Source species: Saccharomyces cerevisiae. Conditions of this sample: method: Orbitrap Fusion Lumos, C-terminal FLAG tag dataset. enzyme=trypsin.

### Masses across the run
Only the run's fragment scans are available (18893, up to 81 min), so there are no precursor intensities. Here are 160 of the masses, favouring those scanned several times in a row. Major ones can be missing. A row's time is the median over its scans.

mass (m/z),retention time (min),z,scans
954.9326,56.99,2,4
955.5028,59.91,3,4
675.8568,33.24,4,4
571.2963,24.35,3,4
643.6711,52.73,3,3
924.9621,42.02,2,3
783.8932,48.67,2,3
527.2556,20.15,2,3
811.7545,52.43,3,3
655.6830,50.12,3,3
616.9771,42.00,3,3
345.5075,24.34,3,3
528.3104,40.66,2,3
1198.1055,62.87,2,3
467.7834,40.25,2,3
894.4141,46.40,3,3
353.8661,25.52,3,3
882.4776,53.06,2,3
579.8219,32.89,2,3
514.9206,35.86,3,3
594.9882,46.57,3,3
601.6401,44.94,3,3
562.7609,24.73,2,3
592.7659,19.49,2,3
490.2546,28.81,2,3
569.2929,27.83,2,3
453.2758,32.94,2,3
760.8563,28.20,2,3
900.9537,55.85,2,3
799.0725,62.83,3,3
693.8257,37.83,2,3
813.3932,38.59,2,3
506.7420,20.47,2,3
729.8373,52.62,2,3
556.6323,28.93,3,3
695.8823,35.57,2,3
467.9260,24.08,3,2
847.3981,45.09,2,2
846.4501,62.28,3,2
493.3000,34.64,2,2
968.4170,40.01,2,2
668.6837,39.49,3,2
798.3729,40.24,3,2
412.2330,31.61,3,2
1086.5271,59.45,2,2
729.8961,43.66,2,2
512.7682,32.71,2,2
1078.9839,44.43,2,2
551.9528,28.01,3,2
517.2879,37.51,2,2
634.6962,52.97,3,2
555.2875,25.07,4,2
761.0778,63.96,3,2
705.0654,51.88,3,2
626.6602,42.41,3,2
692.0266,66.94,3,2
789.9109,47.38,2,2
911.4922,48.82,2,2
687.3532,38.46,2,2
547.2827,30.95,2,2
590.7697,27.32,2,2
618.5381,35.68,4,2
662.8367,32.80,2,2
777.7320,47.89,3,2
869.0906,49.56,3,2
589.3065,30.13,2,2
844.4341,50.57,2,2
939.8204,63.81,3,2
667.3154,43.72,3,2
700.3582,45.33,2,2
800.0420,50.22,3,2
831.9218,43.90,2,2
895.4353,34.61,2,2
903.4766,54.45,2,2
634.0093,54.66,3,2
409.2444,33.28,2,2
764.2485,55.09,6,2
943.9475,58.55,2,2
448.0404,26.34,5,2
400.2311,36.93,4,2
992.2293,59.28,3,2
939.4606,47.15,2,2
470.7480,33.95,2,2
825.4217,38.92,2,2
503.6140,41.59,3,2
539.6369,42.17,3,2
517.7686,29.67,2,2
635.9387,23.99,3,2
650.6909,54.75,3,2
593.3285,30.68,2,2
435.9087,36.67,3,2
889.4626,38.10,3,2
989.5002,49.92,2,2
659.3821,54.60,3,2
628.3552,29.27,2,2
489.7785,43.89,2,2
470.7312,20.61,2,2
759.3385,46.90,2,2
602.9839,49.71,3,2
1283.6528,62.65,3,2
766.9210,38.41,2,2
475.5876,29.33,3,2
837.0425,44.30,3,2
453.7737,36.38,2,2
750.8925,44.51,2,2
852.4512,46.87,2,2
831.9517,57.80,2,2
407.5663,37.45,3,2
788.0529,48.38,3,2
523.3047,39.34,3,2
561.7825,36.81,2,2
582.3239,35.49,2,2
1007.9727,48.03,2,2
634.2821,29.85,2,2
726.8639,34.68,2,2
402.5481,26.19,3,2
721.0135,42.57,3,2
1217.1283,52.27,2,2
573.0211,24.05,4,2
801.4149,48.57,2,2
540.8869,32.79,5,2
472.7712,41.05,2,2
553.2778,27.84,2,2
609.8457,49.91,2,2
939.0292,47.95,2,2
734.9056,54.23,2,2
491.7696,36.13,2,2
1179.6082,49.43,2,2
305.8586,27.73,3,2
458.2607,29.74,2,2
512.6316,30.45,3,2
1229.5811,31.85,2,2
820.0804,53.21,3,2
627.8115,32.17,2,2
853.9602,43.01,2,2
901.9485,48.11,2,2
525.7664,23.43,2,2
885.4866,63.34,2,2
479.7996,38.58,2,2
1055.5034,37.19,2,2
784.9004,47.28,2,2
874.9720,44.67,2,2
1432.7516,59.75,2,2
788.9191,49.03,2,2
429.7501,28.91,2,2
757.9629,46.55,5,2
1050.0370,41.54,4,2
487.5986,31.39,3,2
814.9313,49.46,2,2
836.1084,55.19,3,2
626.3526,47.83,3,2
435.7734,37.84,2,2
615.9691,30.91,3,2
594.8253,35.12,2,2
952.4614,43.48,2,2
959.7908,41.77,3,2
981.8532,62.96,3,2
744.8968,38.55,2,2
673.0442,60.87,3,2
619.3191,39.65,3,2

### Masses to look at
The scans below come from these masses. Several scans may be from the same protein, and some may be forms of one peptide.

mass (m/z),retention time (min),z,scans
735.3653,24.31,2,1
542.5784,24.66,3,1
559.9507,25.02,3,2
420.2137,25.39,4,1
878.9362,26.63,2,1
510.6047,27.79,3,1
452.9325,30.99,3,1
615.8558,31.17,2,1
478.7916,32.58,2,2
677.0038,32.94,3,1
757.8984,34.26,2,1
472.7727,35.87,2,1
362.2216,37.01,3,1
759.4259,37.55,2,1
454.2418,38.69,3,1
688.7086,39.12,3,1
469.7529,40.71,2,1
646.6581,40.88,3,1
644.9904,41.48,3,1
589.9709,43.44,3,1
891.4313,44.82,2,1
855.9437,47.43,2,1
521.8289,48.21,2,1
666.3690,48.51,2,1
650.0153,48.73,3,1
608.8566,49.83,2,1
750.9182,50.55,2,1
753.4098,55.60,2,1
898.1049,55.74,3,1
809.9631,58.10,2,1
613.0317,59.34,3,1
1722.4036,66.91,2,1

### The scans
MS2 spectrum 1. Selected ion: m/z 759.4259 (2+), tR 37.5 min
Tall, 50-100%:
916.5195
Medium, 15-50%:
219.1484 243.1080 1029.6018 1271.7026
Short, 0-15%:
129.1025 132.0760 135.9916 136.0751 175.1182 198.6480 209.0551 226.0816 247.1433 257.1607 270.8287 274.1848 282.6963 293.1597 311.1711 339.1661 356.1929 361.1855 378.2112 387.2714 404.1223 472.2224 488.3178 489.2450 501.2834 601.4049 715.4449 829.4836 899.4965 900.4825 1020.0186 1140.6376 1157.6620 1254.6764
Peptide matches:
1. FVNQISNNITIVR [99%]
Ions assigned: 175.1182 y1, 274.1848 y2, 387.2714 y3, 488.3178 y4, 601.4049 y5, 715.4449 y6, 829.4836 y7, 916.5195 y8, 1029.6018 y9, 1157.6620 y10, 1271.7026 y11, 247.1433 b2, 361.1855 b3, 489.2450 b4, 257.1607 y2-17, 899.4965 y8-17, 1140.6376 y10-17, 1254.6764 y11-17, 472.2224 b4-17, 219.1484 a2, 243.1080 int(NQ), 356.1929 int(NQI)

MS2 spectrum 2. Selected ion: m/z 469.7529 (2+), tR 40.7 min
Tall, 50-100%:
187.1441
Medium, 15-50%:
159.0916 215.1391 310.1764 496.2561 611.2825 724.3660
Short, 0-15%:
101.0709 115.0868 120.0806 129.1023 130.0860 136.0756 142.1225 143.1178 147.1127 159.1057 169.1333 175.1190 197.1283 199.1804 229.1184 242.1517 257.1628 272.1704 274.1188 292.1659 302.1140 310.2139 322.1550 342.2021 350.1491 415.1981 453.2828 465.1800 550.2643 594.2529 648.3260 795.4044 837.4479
Peptide matches:
1. TLIDWYK [99%]
Ions assigned: 147.1127 y1, 310.1764 y2, 496.2561 y3, 611.2825 y4, 724.3660 y5, 837.4479 y6, 215.1391 b2, 129.1023 y1-18, 130.0860 y1-17, 292.1659 y2-18, 594.2529 y4-17, 197.1283 b2-18, 310.2139 b3-18, 187.1441 a2, 229.1184 int(ID), 274.1188 int(DW-28), 302.1140 int(DW), 322.1550 int(WY-28), 342.2021 int(LID), 350.1491 int(WY), 415.1981 int(IDW), 465.1800 int(DWY), 136.0756 imm Y, 159.0916 imm W

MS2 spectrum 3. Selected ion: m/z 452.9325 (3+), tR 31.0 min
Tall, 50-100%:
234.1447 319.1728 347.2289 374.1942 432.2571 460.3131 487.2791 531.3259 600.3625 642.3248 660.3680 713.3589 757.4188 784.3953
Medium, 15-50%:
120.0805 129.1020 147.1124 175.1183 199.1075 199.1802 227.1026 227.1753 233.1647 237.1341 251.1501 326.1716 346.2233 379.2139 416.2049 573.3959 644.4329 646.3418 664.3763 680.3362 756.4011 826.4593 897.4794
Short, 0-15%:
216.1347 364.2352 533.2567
Peptide matches:
1. VHHLLPEVLGSR [90%]
Ions assigned: 175.1183 y1, 319.1728 y3, 432.2571 y4, 531.3259 y5, 660.3680 y6, 757.4188 y7, 379.2139 y7^2, 237.1341 b2, 374.1942 b3, 487.2791 b4, 600.3625 b5, 826.4593 b7, 326.1716 int(PEV), 364.2352 int(HLL)
Likely co-fragmented peptide: IRQEDAALLLSK, charge 3, m/z 452.93; its peaks: 147.1124 y1, 234.1447 y2, 347.2289 y3, 460.3131 y4, 573.3959 y5, 642.3248 b5, 644.4329 y6, 713.3589 b6, 784.3953 b7, 897.4794 b8

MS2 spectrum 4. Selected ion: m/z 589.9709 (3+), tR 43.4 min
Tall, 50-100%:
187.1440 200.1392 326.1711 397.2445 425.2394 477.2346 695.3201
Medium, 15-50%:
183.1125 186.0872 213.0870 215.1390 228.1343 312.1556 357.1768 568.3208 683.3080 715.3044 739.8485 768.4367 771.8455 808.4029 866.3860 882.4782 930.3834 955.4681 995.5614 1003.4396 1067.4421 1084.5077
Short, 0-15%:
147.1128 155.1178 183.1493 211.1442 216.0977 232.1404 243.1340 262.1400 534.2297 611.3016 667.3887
Peptide matches:
1. TILENIEFLPNHDGR [90%]
Ions assigned: 232.1404 y2, 695.3201 y6, 808.4029 y7, 955.4681 y8, 1084.5077 y9, 215.1390 b2, 187.1440 a2, 357.1768 int(LEN)

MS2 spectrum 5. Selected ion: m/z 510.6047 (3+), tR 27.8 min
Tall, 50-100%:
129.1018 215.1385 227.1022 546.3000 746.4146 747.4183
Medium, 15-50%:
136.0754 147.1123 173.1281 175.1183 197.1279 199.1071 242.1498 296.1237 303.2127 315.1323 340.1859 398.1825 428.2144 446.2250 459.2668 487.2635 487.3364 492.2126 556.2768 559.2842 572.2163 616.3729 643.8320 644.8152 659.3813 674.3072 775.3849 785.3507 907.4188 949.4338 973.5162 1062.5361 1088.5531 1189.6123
Peptide matches:
1. KIPEIFQDTHSSK [90%]
Ions assigned: 147.1123 y1, 559.2842 y5, 674.3072 y6, 949.4338 y8, 1062.5361 y9, 644.8152 y11^2, 129.1018 y1-18, 785.3507 y7-17

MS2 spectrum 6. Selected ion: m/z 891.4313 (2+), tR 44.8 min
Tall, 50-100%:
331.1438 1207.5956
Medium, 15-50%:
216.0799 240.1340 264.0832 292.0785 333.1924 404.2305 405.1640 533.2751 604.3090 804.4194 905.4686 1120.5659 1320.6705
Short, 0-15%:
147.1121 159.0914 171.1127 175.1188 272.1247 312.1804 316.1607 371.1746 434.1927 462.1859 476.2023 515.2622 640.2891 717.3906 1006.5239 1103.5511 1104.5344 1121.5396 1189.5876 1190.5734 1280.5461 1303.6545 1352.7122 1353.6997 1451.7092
Peptide matches:
1. AVC[Carbamidomethyl]MLSNTTSIAEAWK [99%]
Ions assigned: 147.1121 y1, 333.1924 y2, 404.2305 y3, 533.2751 y4, 604.3090 y5, 717.3906 y6, 804.4194 y7, 905.4686 y8, 1006.5239 y9, 1120.5659 y10, 1207.5956 y11, 1320.6705 y12, 1451.7092 y13, 171.1127 b2, 331.1438 b3, 462.1859 b4, 316.1607 y2-17, 515.2622 y4-18, 1103.5511 y10-17, 1189.5876 y11-18, 1190.5734 y11-17, 1303.6545 y12-17, 264.0832 int(C[Carbamidomethyl]M-28), 272.1247 int(AEA), 292.0785 int(C[Carbamidomethyl]M), 405.1640 int(C[Carbamidomethyl]ML), 159.0914 imm W

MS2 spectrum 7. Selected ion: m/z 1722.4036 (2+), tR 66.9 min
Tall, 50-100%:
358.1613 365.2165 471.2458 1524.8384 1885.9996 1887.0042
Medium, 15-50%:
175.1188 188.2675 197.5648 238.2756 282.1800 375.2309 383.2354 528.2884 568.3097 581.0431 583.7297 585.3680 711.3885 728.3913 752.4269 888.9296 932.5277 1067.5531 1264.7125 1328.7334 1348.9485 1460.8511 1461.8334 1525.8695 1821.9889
Peptide matches:
1. [Acetyl]-SDLLPLATYSLNVEPYTPVPAIDVTM[Oxidation]PITVR [90%]
Ions assigned: 175.1188 y1, 375.2309 y3, 585.3680 y5, 932.5277 y8, 1328.7334 y12, 1524.8384 y14, 1885.9996 y17, 358.1613 b3, 471.2458 b4, 752.4269 b7, 1460.8511 y14-64, 282.1800 int(PLA), 365.2165 int(PVPA), 1887.0042 y17 13C

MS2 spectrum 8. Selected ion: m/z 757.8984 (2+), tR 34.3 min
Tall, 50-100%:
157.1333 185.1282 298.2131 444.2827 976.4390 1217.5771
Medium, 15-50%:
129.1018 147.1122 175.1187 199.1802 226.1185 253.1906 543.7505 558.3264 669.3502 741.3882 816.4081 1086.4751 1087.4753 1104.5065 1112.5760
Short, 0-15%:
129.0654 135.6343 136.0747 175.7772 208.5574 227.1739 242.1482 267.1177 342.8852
Peptide matches:
1. ALILQC[Carbamidomethyl]EENPSLK [99%]
Ions assigned: 147.1122 y1, 444.2827 y4, 558.3264 y5, 816.4081 y7, 976.4390 y8, 1104.5065 y9, 1217.5771 y10, 185.1282 b2, 298.2131 b3, 129.1018 y1-18, 669.3502 y6-18, 1086.4751 y9-18, 1087.4753 y9-17, 543.7505 y9-18^2, 157.1333 a2, 199.1802 int(LI-28), 227.1739 int(LI), 242.1482 int(LQ)

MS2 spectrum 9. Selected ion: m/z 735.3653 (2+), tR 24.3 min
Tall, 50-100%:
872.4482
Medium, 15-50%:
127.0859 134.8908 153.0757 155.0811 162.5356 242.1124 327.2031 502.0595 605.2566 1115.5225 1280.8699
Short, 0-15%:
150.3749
Peptide matches:
1. GPSINEPANLNSEK [90%]
Ions assigned: 872.4482 y8, 1115.5225 y10, 155.0811 b2, 242.1124 b3, 127.0859 a2

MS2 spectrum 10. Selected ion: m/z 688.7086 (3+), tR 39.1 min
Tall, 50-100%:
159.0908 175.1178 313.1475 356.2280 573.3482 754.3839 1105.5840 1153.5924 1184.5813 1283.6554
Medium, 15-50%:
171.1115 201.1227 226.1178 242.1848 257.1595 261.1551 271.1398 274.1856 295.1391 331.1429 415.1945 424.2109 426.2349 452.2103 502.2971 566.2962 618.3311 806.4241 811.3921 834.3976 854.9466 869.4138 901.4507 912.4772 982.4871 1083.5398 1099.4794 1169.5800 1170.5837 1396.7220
Peptide matches:
1. IKNPSQIVTTLDHDIQNK [99%]
Ions assigned: 261.1551 y2, 502.2971 y4, 754.3839 y6, 869.4138 y7, 982.4871 y8, 1083.5398 y9, 1184.5813 y10, 1283.6554 y11, 1396.7220 y12, 806.4241 y14^2, 854.9466 y15^2, 242.1848 b2, 356.2280 b3, 295.1391 int(PSQ-18), 313.1475 int(PSQ), 426.2349 int(PSQI)

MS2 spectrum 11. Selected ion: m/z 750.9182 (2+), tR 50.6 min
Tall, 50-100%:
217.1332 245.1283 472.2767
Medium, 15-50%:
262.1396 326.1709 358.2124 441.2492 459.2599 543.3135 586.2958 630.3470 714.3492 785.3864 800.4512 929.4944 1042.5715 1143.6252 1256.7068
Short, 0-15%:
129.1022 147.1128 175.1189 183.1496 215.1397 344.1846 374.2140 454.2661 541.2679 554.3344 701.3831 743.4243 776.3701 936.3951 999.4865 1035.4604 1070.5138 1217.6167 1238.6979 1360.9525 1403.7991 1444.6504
Peptide matches:
1. PFLTLEGISAPLDK [90%]
Ions assigned: 147.1128 y1, 262.1396 y2, 472.2767 y4, 543.3135 y5, 630.3470 y6, 743.4243 y7, 800.4512 y8, 929.4944 y9, 1042.5715 y10, 1143.6252 y11, 1256.7068 y12, 245.1283 b2, 358.2124 b3, 459.2599 b4, 701.3831 b6, 129.1022 y1-18, 454.2661 y4-18, 1238.6979 y12-18, 441.2492 b4-18, 554.3344 b5-18, 217.1332 a2, 215.1397 int(LT), 326.1709 int(PLD)

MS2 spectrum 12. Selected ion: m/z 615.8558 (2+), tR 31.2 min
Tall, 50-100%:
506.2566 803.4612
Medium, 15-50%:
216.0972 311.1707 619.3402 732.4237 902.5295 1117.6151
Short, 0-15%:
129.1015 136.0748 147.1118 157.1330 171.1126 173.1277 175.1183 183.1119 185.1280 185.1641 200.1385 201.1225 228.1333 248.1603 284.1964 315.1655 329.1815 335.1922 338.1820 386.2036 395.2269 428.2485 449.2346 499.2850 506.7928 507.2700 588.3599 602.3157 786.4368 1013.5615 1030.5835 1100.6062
Peptide matches:
1. ISQVALLGNSTK [99%]
Ions assigned: 147.1118 y1, 248.1603 y2, 335.1922 y3, 449.2346 y4, 506.2566 y5, 619.3402 y6, 732.4237 y7, 803.4612 y8, 902.5295 y9, 1030.5835 y10, 1117.6151 y11, 201.1225 b2, 329.1815 b3, 428.2485 b4, 499.2850 b5, 129.1015 y1-18, 602.3157 y6-17, 786.4368 y8-17, 1013.5615 y10-17, 506.7928 y10-18^2, 183.1119 b2-18, 311.1707 b3-18, 173.1277 a2, 157.1330 int(AL-28), 171.1126 int(VA), 185.1280 int(AL), 200.1385 int(QV-28), 216.0972 int(SQ), 228.1333 int(QV), 284.1964 int(VAL), 315.1655 int(SQV), 386.2036 int(SQVA)

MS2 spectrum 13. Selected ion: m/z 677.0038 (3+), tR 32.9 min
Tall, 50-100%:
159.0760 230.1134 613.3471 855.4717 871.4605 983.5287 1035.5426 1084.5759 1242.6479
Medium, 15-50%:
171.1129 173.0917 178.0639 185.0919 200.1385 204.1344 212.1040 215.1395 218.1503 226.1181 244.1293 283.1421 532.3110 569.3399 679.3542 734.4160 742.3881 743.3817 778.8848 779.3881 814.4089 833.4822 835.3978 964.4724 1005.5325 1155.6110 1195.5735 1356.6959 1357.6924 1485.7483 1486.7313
Peptide matches:
1. TGAATAAENSATQLEFYRK [99%]
Ions assigned: 613.3471 y4, 742.3881 y5, 855.4717 y6, 983.5287 y7, 1084.5759 y8, 1155.6110 y9, 1242.6479 y10, 1356.6959 y11, 1485.7483 y12, 743.3817 y12^2, 778.8848 y13^2, 814.4089 y14^2, 964.4724 y18^2, 159.0760 b2, 230.1134 b3, 212.1040 b3-18, 283.1421 b4-18, 173.0917 int(AT), 226.1181 int(AAT-18), 244.1293 int(AAT), 779.3881 y13^2 13C, 1357.6924 y11 13C

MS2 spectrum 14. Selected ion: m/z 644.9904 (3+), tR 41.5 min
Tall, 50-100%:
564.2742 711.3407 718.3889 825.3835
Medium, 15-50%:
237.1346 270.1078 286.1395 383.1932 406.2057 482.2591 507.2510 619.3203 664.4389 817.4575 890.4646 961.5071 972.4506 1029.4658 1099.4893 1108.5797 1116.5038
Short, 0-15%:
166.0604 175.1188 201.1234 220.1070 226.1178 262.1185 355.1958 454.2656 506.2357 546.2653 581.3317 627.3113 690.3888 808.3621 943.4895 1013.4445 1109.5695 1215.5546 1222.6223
Peptide matches:
1. VHPGDIVVSGFNFGTGSSR [99%]
Ions assigned: 175.1188 y1, 406.2057 y4, 507.2510 y5, 564.2742 y6, 711.3407 y7, 825.3835 y8, 972.4506 y9, 1029.4658 y10, 1116.5038 y11, 237.1346 b2, 506.2357 b5, 619.3203 b6, 718.3889 b7, 817.4575 b8, 961.5071 b10, 1108.5797 b11, 1222.6223 b12, 546.2653 y6-18, 808.3621 y8-17, 1099.4893 y11-17, 943.4895 b10-18, 690.3888 a7, 262.1185 int(FN), 270.1078 int(PGD), 286.1395 int(GDI), 383.1932 int(PGDI), 482.2591 int(PGDIV), 581.3317 int(PGDIVV)

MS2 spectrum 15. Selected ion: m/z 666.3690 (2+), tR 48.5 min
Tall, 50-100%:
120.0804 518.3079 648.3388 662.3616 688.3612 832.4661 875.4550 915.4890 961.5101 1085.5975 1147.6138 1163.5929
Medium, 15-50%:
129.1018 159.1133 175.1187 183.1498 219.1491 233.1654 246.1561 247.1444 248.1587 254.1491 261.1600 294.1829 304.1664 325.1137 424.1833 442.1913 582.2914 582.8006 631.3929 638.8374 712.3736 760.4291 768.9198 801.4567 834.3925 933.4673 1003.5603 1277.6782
Peptide matches:
1. IASVEGITSLWR [90%]
Ions assigned: 175.1187 y1, 662.3616 y5, 832.4661 y7, 961.5101 y8, 1147.6138 y10, 254.1491 b3-18

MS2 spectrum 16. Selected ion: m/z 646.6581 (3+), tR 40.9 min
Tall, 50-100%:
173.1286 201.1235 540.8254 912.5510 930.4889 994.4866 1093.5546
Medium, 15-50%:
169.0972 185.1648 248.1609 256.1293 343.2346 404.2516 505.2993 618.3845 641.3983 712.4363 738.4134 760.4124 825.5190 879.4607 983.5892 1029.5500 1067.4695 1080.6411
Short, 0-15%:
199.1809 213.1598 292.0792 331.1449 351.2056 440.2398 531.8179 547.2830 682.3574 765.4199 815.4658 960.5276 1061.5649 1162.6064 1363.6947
Relative to scan 6, this peptide measures about 156.10 Da heavier. Recurring here: scan 6's b3. Moved by the same mass: scan 6's y5 to 760.4124 (y6 here), y7 to 960.5276 (y8 here), y8 to 1061.5649 (y9 here), y9 to 1162.6064 (y10 here), y11 to 1363.6947 (y12 here).
Peptide matches:
1. AVC[Carbamidomethyl]MLSNTTSIAEAWKR [90%]
Ions assigned: 760.4124 y6, 960.5276 y8, 1061.5649 y9, 1162.6064 y10, 1363.6947 y12, 682.3574 y12^2, 331.1449 b3

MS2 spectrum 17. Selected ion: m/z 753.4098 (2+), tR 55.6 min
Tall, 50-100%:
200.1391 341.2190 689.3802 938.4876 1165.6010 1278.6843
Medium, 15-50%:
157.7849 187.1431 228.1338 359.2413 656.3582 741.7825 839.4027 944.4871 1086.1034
Peptide matches:
1. NLLLNVLC[Carbamidomethyl]NSAFK [90%]
Ions assigned: 839.4027 y7, 938.4876 y8, 1165.6010 y10, 1278.6843 y11, 228.1338 b2, 341.2190 b3, 200.1391 a2

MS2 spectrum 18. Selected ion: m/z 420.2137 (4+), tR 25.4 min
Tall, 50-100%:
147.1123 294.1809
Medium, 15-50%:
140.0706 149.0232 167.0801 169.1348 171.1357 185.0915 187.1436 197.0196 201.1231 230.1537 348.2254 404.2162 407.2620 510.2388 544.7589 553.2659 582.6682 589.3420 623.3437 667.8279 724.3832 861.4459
Peptide matches:
1. ETLTKDEHTSELFK [99%]
Ions assigned: 147.1123 y1, 294.1809 y2, 407.2620 y3, 623.3437 y5, 724.3832 y6, 861.4459 y7, 553.2659 y9^2, 667.8279 y11^2, 544.7589 y9-17^2

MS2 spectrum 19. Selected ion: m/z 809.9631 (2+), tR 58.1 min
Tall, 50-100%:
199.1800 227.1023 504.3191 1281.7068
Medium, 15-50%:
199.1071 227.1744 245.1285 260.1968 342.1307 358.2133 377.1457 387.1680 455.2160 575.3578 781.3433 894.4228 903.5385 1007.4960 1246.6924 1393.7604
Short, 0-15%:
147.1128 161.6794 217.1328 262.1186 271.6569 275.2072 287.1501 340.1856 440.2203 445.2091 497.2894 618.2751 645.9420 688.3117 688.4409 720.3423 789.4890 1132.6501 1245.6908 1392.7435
Peptide matches:
1. IIFNDLNTLAPFLK [99%]
Ions assigned: 147.1128 y1, 260.1968 y2, 504.3191 y4, 575.3578 y5, 688.4409 y6, 789.4890 y7, 903.5385 y8, 1245.6908 y11, 1392.7435 y12, 227.1744 b2, 199.1800 a2, 358.2133 int(PFL), 377.1457 int(FND)

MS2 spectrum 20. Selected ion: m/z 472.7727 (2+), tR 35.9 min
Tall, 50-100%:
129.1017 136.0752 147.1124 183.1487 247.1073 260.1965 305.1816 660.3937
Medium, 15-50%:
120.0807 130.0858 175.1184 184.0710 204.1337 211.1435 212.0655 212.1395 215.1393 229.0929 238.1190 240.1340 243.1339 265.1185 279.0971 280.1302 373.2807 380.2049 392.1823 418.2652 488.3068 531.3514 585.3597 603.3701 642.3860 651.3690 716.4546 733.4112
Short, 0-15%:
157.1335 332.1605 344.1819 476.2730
Peptide matches:
1. NNLETLLK [99%]
Ions assigned: 147.1124 y1, 260.1965 y2, 373.2807 y3, 603.3701 y5, 716.4546 y6, 229.0929 b2, 129.1017 y1-18, 130.0858 y1-17, 585.3597 y5-18, 212.0655 b2-17, 344.1819 int(LET)

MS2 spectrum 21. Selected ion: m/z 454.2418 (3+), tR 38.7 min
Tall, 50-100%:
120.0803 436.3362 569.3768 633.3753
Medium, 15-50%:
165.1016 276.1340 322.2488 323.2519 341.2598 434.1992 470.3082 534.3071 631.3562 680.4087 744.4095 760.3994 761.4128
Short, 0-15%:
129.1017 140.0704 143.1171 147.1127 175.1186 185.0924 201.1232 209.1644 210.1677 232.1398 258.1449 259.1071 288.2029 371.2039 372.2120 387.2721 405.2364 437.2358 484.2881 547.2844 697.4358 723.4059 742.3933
Peptide matches:
1. ETLSGLEFLHSK [90%]
Ions assigned: 147.1127 y1, 371.2039 y3, 484.2881 y4, 631.3562 y5, 760.3994 y6, 129.1017 y1-18, 742.3933 y6-18, 258.1449 int(LSG), 120.0803 imm F

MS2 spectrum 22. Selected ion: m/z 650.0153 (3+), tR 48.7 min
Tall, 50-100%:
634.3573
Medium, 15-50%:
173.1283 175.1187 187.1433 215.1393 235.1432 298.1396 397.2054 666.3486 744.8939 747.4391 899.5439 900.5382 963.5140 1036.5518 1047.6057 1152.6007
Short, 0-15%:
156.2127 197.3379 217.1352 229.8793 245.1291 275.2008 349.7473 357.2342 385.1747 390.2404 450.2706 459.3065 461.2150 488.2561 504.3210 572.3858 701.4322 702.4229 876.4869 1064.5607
Peptide matches:
1. ISSPAEVLSTSEIPFSGVK [90%]
Ions assigned: 390.2404 y4, 634.3573 y6, 747.4391 y7, 876.4869 y8, 963.5140 y9, 1064.5607 y10, 666.3486 b7-18, 173.1283 a2, 298.1396 int(PAE), 385.1747 int(SPAE), 397.2054 int(PAEV)

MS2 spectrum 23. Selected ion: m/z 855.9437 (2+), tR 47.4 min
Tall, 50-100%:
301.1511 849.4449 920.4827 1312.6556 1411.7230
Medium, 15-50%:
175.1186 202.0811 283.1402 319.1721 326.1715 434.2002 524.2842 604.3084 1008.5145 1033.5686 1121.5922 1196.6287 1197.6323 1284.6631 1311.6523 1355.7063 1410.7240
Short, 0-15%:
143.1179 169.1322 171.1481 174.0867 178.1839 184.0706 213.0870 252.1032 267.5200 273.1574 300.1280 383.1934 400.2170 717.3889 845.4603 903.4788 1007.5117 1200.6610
Peptide matches:
1. NSVVDYLAPVEYSVR [90%]
Ions assigned: 175.1186 y1, 524.2842 y4, 849.4449 y7, 920.4827 y8, 1033.5686 y9, 1196.6287 y10, 1311.6523 y11, 1410.7240 y12, 202.0811 b2, 301.1511 b3, 400.2170 b4, 184.0706 b2-18, 283.1402 b3-18, 383.1934 b4-17, 174.0867 a2, 273.1574 a3, 326.1715 int(PVE), 1197.6323 y10 13C

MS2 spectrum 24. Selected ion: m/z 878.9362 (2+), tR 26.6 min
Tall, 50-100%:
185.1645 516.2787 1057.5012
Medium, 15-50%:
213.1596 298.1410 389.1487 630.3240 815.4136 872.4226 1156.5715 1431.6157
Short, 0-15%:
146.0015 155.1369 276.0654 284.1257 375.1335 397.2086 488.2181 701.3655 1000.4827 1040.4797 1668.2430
Peptide matches:
1. IVIDC[Carbamidomethyl]VGQGNANPNSAK [99%]
Ions assigned: 516.2787 y5, 630.3240 y6, 701.3655 y7, 815.4136 y8, 872.4226 y9, 1000.4827 y10, 1057.5012 y11, 1156.5715 y12, 1431.6157 y14, 213.1596 b2, 1040.4797 y11-17, 185.1645 a2, 276.0654 int(DC[Carbamidomethyl]), 375.1335 int(DC[Carbamidomethyl]V), 389.1487 int(IDC[Carbamidomethyl]), 488.2181 int(VIDC[Carbamidomethyl])

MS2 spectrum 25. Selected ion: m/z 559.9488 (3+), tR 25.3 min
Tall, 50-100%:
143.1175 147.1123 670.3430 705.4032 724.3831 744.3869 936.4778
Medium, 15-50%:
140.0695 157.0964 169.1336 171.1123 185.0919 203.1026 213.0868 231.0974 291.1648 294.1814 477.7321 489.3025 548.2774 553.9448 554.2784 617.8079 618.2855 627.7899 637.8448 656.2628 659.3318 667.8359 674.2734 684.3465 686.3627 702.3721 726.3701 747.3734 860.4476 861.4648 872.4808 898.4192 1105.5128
Same neutral mass as scan 18, at another charge and at about the same time. The peaks in common include that scan's y1, y2, y6 and y11^2.
Peptide matches:
1. ETLTKDEHTSELFK [90%]
Ions assigned: 147.1123 y1, 294.1814 y2, 724.3831 y6, 1105.5128 y9, 667.8359 y11^2, 231.0974 b2, 477.7321 b8^2, 659.3318 y11-17^2, 213.0868 b2-18, 670.3430 b6-18, 203.1026 a2, 553.9448 precursor-18^3, 554.2784 precursor-17^3

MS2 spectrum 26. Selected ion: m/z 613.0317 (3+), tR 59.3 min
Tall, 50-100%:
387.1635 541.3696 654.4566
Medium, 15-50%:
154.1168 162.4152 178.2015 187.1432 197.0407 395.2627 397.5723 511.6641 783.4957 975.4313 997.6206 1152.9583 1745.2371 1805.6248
Peptide matches:
1. NSINNALLTLEIPALIK [90%]
Ions assigned: 187.1432 y3^2, 541.3696 y5, 654.4566 y6, 783.4957 y7, 997.6206 y9, 395.2627 int(IPAL)

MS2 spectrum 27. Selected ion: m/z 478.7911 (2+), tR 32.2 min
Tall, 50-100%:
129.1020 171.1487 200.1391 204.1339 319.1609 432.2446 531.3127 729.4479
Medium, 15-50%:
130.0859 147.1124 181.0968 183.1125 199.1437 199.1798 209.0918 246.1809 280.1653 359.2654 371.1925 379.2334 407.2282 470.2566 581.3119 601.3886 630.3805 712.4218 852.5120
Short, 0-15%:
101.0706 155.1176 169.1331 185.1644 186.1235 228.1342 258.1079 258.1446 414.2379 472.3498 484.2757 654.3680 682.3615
Peptide matches:
1. NLQEIIVK [99%]
Ions assigned: 147.1124 y1, 246.1809 y2, 359.2654 y3, 472.3498 y4, 601.3886 y5, 729.4479 y6, 228.1342 b2, 129.1020 y1-18, 130.0859 y1-17, 712.4218 y6-17, 200.1391 a2, 371.1925 int(LQE), 484.2757 int(LQEI), 101.0706 imm Q

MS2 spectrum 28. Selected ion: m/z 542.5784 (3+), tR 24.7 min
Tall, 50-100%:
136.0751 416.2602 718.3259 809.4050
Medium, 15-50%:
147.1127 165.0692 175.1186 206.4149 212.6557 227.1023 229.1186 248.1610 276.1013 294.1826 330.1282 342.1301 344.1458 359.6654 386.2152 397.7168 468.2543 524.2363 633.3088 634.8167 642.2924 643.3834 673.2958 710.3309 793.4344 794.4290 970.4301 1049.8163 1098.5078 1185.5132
Peptide matches:
1. LDDPSGASSYYASHR [99%]
Ions assigned: 175.1186 y1, 633.3088 y5, 970.4301 y8, 1098.5078 y10, 1185.5132 y11, 229.1186 b2, 344.1458 b3, 136.0751 imm Y

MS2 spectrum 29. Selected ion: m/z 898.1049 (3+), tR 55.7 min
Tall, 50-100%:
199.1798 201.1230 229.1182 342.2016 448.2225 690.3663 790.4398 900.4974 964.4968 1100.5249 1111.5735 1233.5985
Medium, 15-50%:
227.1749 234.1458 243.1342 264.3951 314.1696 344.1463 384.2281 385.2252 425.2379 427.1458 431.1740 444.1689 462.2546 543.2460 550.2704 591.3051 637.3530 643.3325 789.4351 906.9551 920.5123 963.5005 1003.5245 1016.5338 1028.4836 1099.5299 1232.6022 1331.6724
Peptide matches:
1. EVLEALEDEAYVVNDDVVVEDISK [98%]
Ions assigned: 234.1458 y2, 462.2546 y4, 591.3051 y5, 690.3663 y6, 789.4351 y7, 1003.5245 y9, 1232.6022 y11, 1331.6724 y12, 229.1182 b2, 342.2016 b3, 1028.4836 b9, 1099.5299 b10, 637.3530 b6-18, 201.1230 a2, 314.1696 int(LEA), 344.1463 int(VED), 1100.5249 b10 13C, 1233.5985 y11 13C

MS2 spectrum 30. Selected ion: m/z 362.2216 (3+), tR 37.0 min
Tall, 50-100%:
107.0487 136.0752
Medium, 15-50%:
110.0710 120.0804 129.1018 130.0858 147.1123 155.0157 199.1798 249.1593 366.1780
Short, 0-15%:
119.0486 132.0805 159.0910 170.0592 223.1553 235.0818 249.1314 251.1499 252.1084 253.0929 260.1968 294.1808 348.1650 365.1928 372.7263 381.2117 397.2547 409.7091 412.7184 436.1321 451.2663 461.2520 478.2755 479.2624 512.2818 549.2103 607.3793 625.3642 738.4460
Peptide matches:
1. LLNHLISFK [99%]
Ions assigned: 147.1123 y1, 294.1808 y2, 381.2117 y3, 607.3793 y5, 372.7263 y6^2, 478.2755 b4, 129.1018 y1-18, 130.0858 y1-17, 461.2520 b4-17, 199.1798 a2, 365.1928 int(LNH), 451.2663 int(HLIS), 110.0710 imm H, 120.0804 imm F

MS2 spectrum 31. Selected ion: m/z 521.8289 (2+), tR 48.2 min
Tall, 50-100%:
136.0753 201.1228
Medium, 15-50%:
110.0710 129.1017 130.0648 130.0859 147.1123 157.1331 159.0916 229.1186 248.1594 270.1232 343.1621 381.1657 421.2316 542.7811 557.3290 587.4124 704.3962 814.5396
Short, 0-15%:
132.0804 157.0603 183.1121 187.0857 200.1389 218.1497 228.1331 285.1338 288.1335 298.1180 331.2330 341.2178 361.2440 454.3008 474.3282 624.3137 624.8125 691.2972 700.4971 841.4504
Peptide matches:
1. DLNILLITK [99%]
Ions assigned: 147.1123 y1, 248.1594 y2, 361.2440 y3, 474.3282 y4, 587.4124 y5, 700.4971 y6, 814.5396 y7, 229.1186 b2, 343.1621 b3, 129.1017 y1-18, 130.0859 y1-17, 201.1228 a2, 341.2178 int(LNI), 454.3008 int(LNIL)

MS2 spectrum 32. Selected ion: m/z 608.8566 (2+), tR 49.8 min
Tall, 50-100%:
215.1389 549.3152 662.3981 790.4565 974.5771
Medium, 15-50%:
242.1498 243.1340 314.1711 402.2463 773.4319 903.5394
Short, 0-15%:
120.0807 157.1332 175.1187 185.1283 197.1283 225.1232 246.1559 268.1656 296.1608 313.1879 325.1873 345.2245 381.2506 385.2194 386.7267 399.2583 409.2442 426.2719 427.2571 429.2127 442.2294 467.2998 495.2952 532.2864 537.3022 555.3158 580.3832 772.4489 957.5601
Peptide matches:
1. ELALQIFGVAR [99%]
Ions assigned: 175.1187 y1, 246.1559 y2, 345.2245 y3, 402.2463 y4, 549.3152 y5, 662.3981 y6, 790.4565 y7, 903.5394 y8, 974.5771 y9, 243.1340 b2, 314.1711 b3, 427.2571 b4, 555.3158 b5, 385.2194 y4-17, 532.2864 y5-17, 773.4319 y7-17, 957.5601 y9-17, 225.1232 b2-18, 296.1608 b3-18, 409.2442 b4-18, 537.3022 b5-18, 215.1389 a2, 399.2583 a4, 157.1332 int(LA-28), 185.1283 int(LA), 242.1498 int(LQ), 313.1879 int(ALQ), 426.2719 int(LALQ), 120.0807 imm F

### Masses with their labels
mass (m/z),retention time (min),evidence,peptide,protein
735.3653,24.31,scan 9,GPSINEPANLNSEK,SFB2
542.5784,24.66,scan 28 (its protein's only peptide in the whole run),LDDPSGASSYYASHR,LSB3 (rests on one peptide)
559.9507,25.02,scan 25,ETLTKDEHTSELFK,UTP30
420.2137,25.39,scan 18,ETLTKDEHTSELFK,UTP30
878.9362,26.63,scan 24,IVIDC[Carbamidomethyl]VGQGNANPNSAK,MSN5
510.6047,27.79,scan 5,KIPEIFQDTHSSK,SFB2
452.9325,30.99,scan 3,VHHLLPEVLGSR,UTP30
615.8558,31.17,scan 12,ISQVALLGNSTK,VPS29
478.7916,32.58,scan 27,NLQEIIVK,LYS4
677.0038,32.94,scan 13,TGAATAAENSATQLEFYRK,DCP1
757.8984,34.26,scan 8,ALILQC[Carbamidomethyl]EENPSLK,UTP30
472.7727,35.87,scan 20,NNLETLLK,SFB2
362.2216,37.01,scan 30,LLNHLISFK,MSN5
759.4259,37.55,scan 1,FVNQISNNITIVR,VPS29
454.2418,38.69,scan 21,ETLSGLEFLHSK,STE20
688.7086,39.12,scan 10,IKNPSQIVTTLDHDIQNK,LYS4
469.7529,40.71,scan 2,TLIDWYK,LYS4
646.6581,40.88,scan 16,AVC[Carbamidomethyl]MLSNTTSIAEAWKR,TUB1
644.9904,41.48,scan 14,VHPGDIVVSGFNFGTGSSR,LYS4
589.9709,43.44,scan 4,TILENIEFLPNHDGR,SFB2
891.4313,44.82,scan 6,AVC[Carbamidomethyl]MLSNTTSIAEAWK,TUB1
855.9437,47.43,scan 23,NSVVDYLAPVEYSVR,SFB2
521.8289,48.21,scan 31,DLNILLITK,UTP30
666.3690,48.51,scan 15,IASVEGITSLWR,MTM1
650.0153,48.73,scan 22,ISSPAEVLSTSEIPFSGVK,LYS4
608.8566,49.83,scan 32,ELALQIFGVAR,HAS1
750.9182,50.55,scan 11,PFLTLEGISAPLDK,-
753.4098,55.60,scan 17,NLLLNVLC[Carbamidomethyl]NSAFK,MSN5
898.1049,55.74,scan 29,EVLEALEDEAYVVNDDVVVEDISK,LTV1
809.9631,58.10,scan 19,IIFNDLNTLAPFLK,MSN5
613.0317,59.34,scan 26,NSINNALLTLEIPALIK,LYS4
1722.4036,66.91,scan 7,[Acetyl]-SDLLPLATYSLNVEPYTPVPAIDVTM[Oxidation]PITVR,FPR3

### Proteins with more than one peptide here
- Scans 1 and 12: 2 peptides of Vacuolar protein sorting-associated protein 29 (VPS29, P38759). These scans cover residues 32-43 and 50-62 of its 282 residues.
- Scans 2, 10, 14, 22, 26 and 27: 6 peptides of Homoaconitase, mitochondrial (LYS4, P49367). These scans cover residues 75-92, 252-258, 460-478, 561-579, 606-622 and 675-682 of its 693 residues.
- Scans 3, 8, 18, 25 and 31: 4 peptides of Ribosome biogenesis protein UTP30 (UTP30, P36144). These scans cover residues 19-31, 69-77, 85-98 and 131-142 of its 274 residues.
- Scans 4, 5, 9, 20 and 23: 5 peptides of SED5-binding protein 2 (SFB2, P53953). These scans cover residues 218-232, 261-275, 357-377 and 826-839 of its 876 residues.
- Scans 6 and 16: 2 peptides of Tubulin alpha-1 chain (TUB1, P09733). These scans cover residues 375-391 of its 447 residues.
- Scans 17, 19, 24 and 30: 4 peptides of Protein MSN5 (MSN5, P52918). These scans cover residues 997-1013, 1026-1048 and 1085-1097 of its 1224 residues.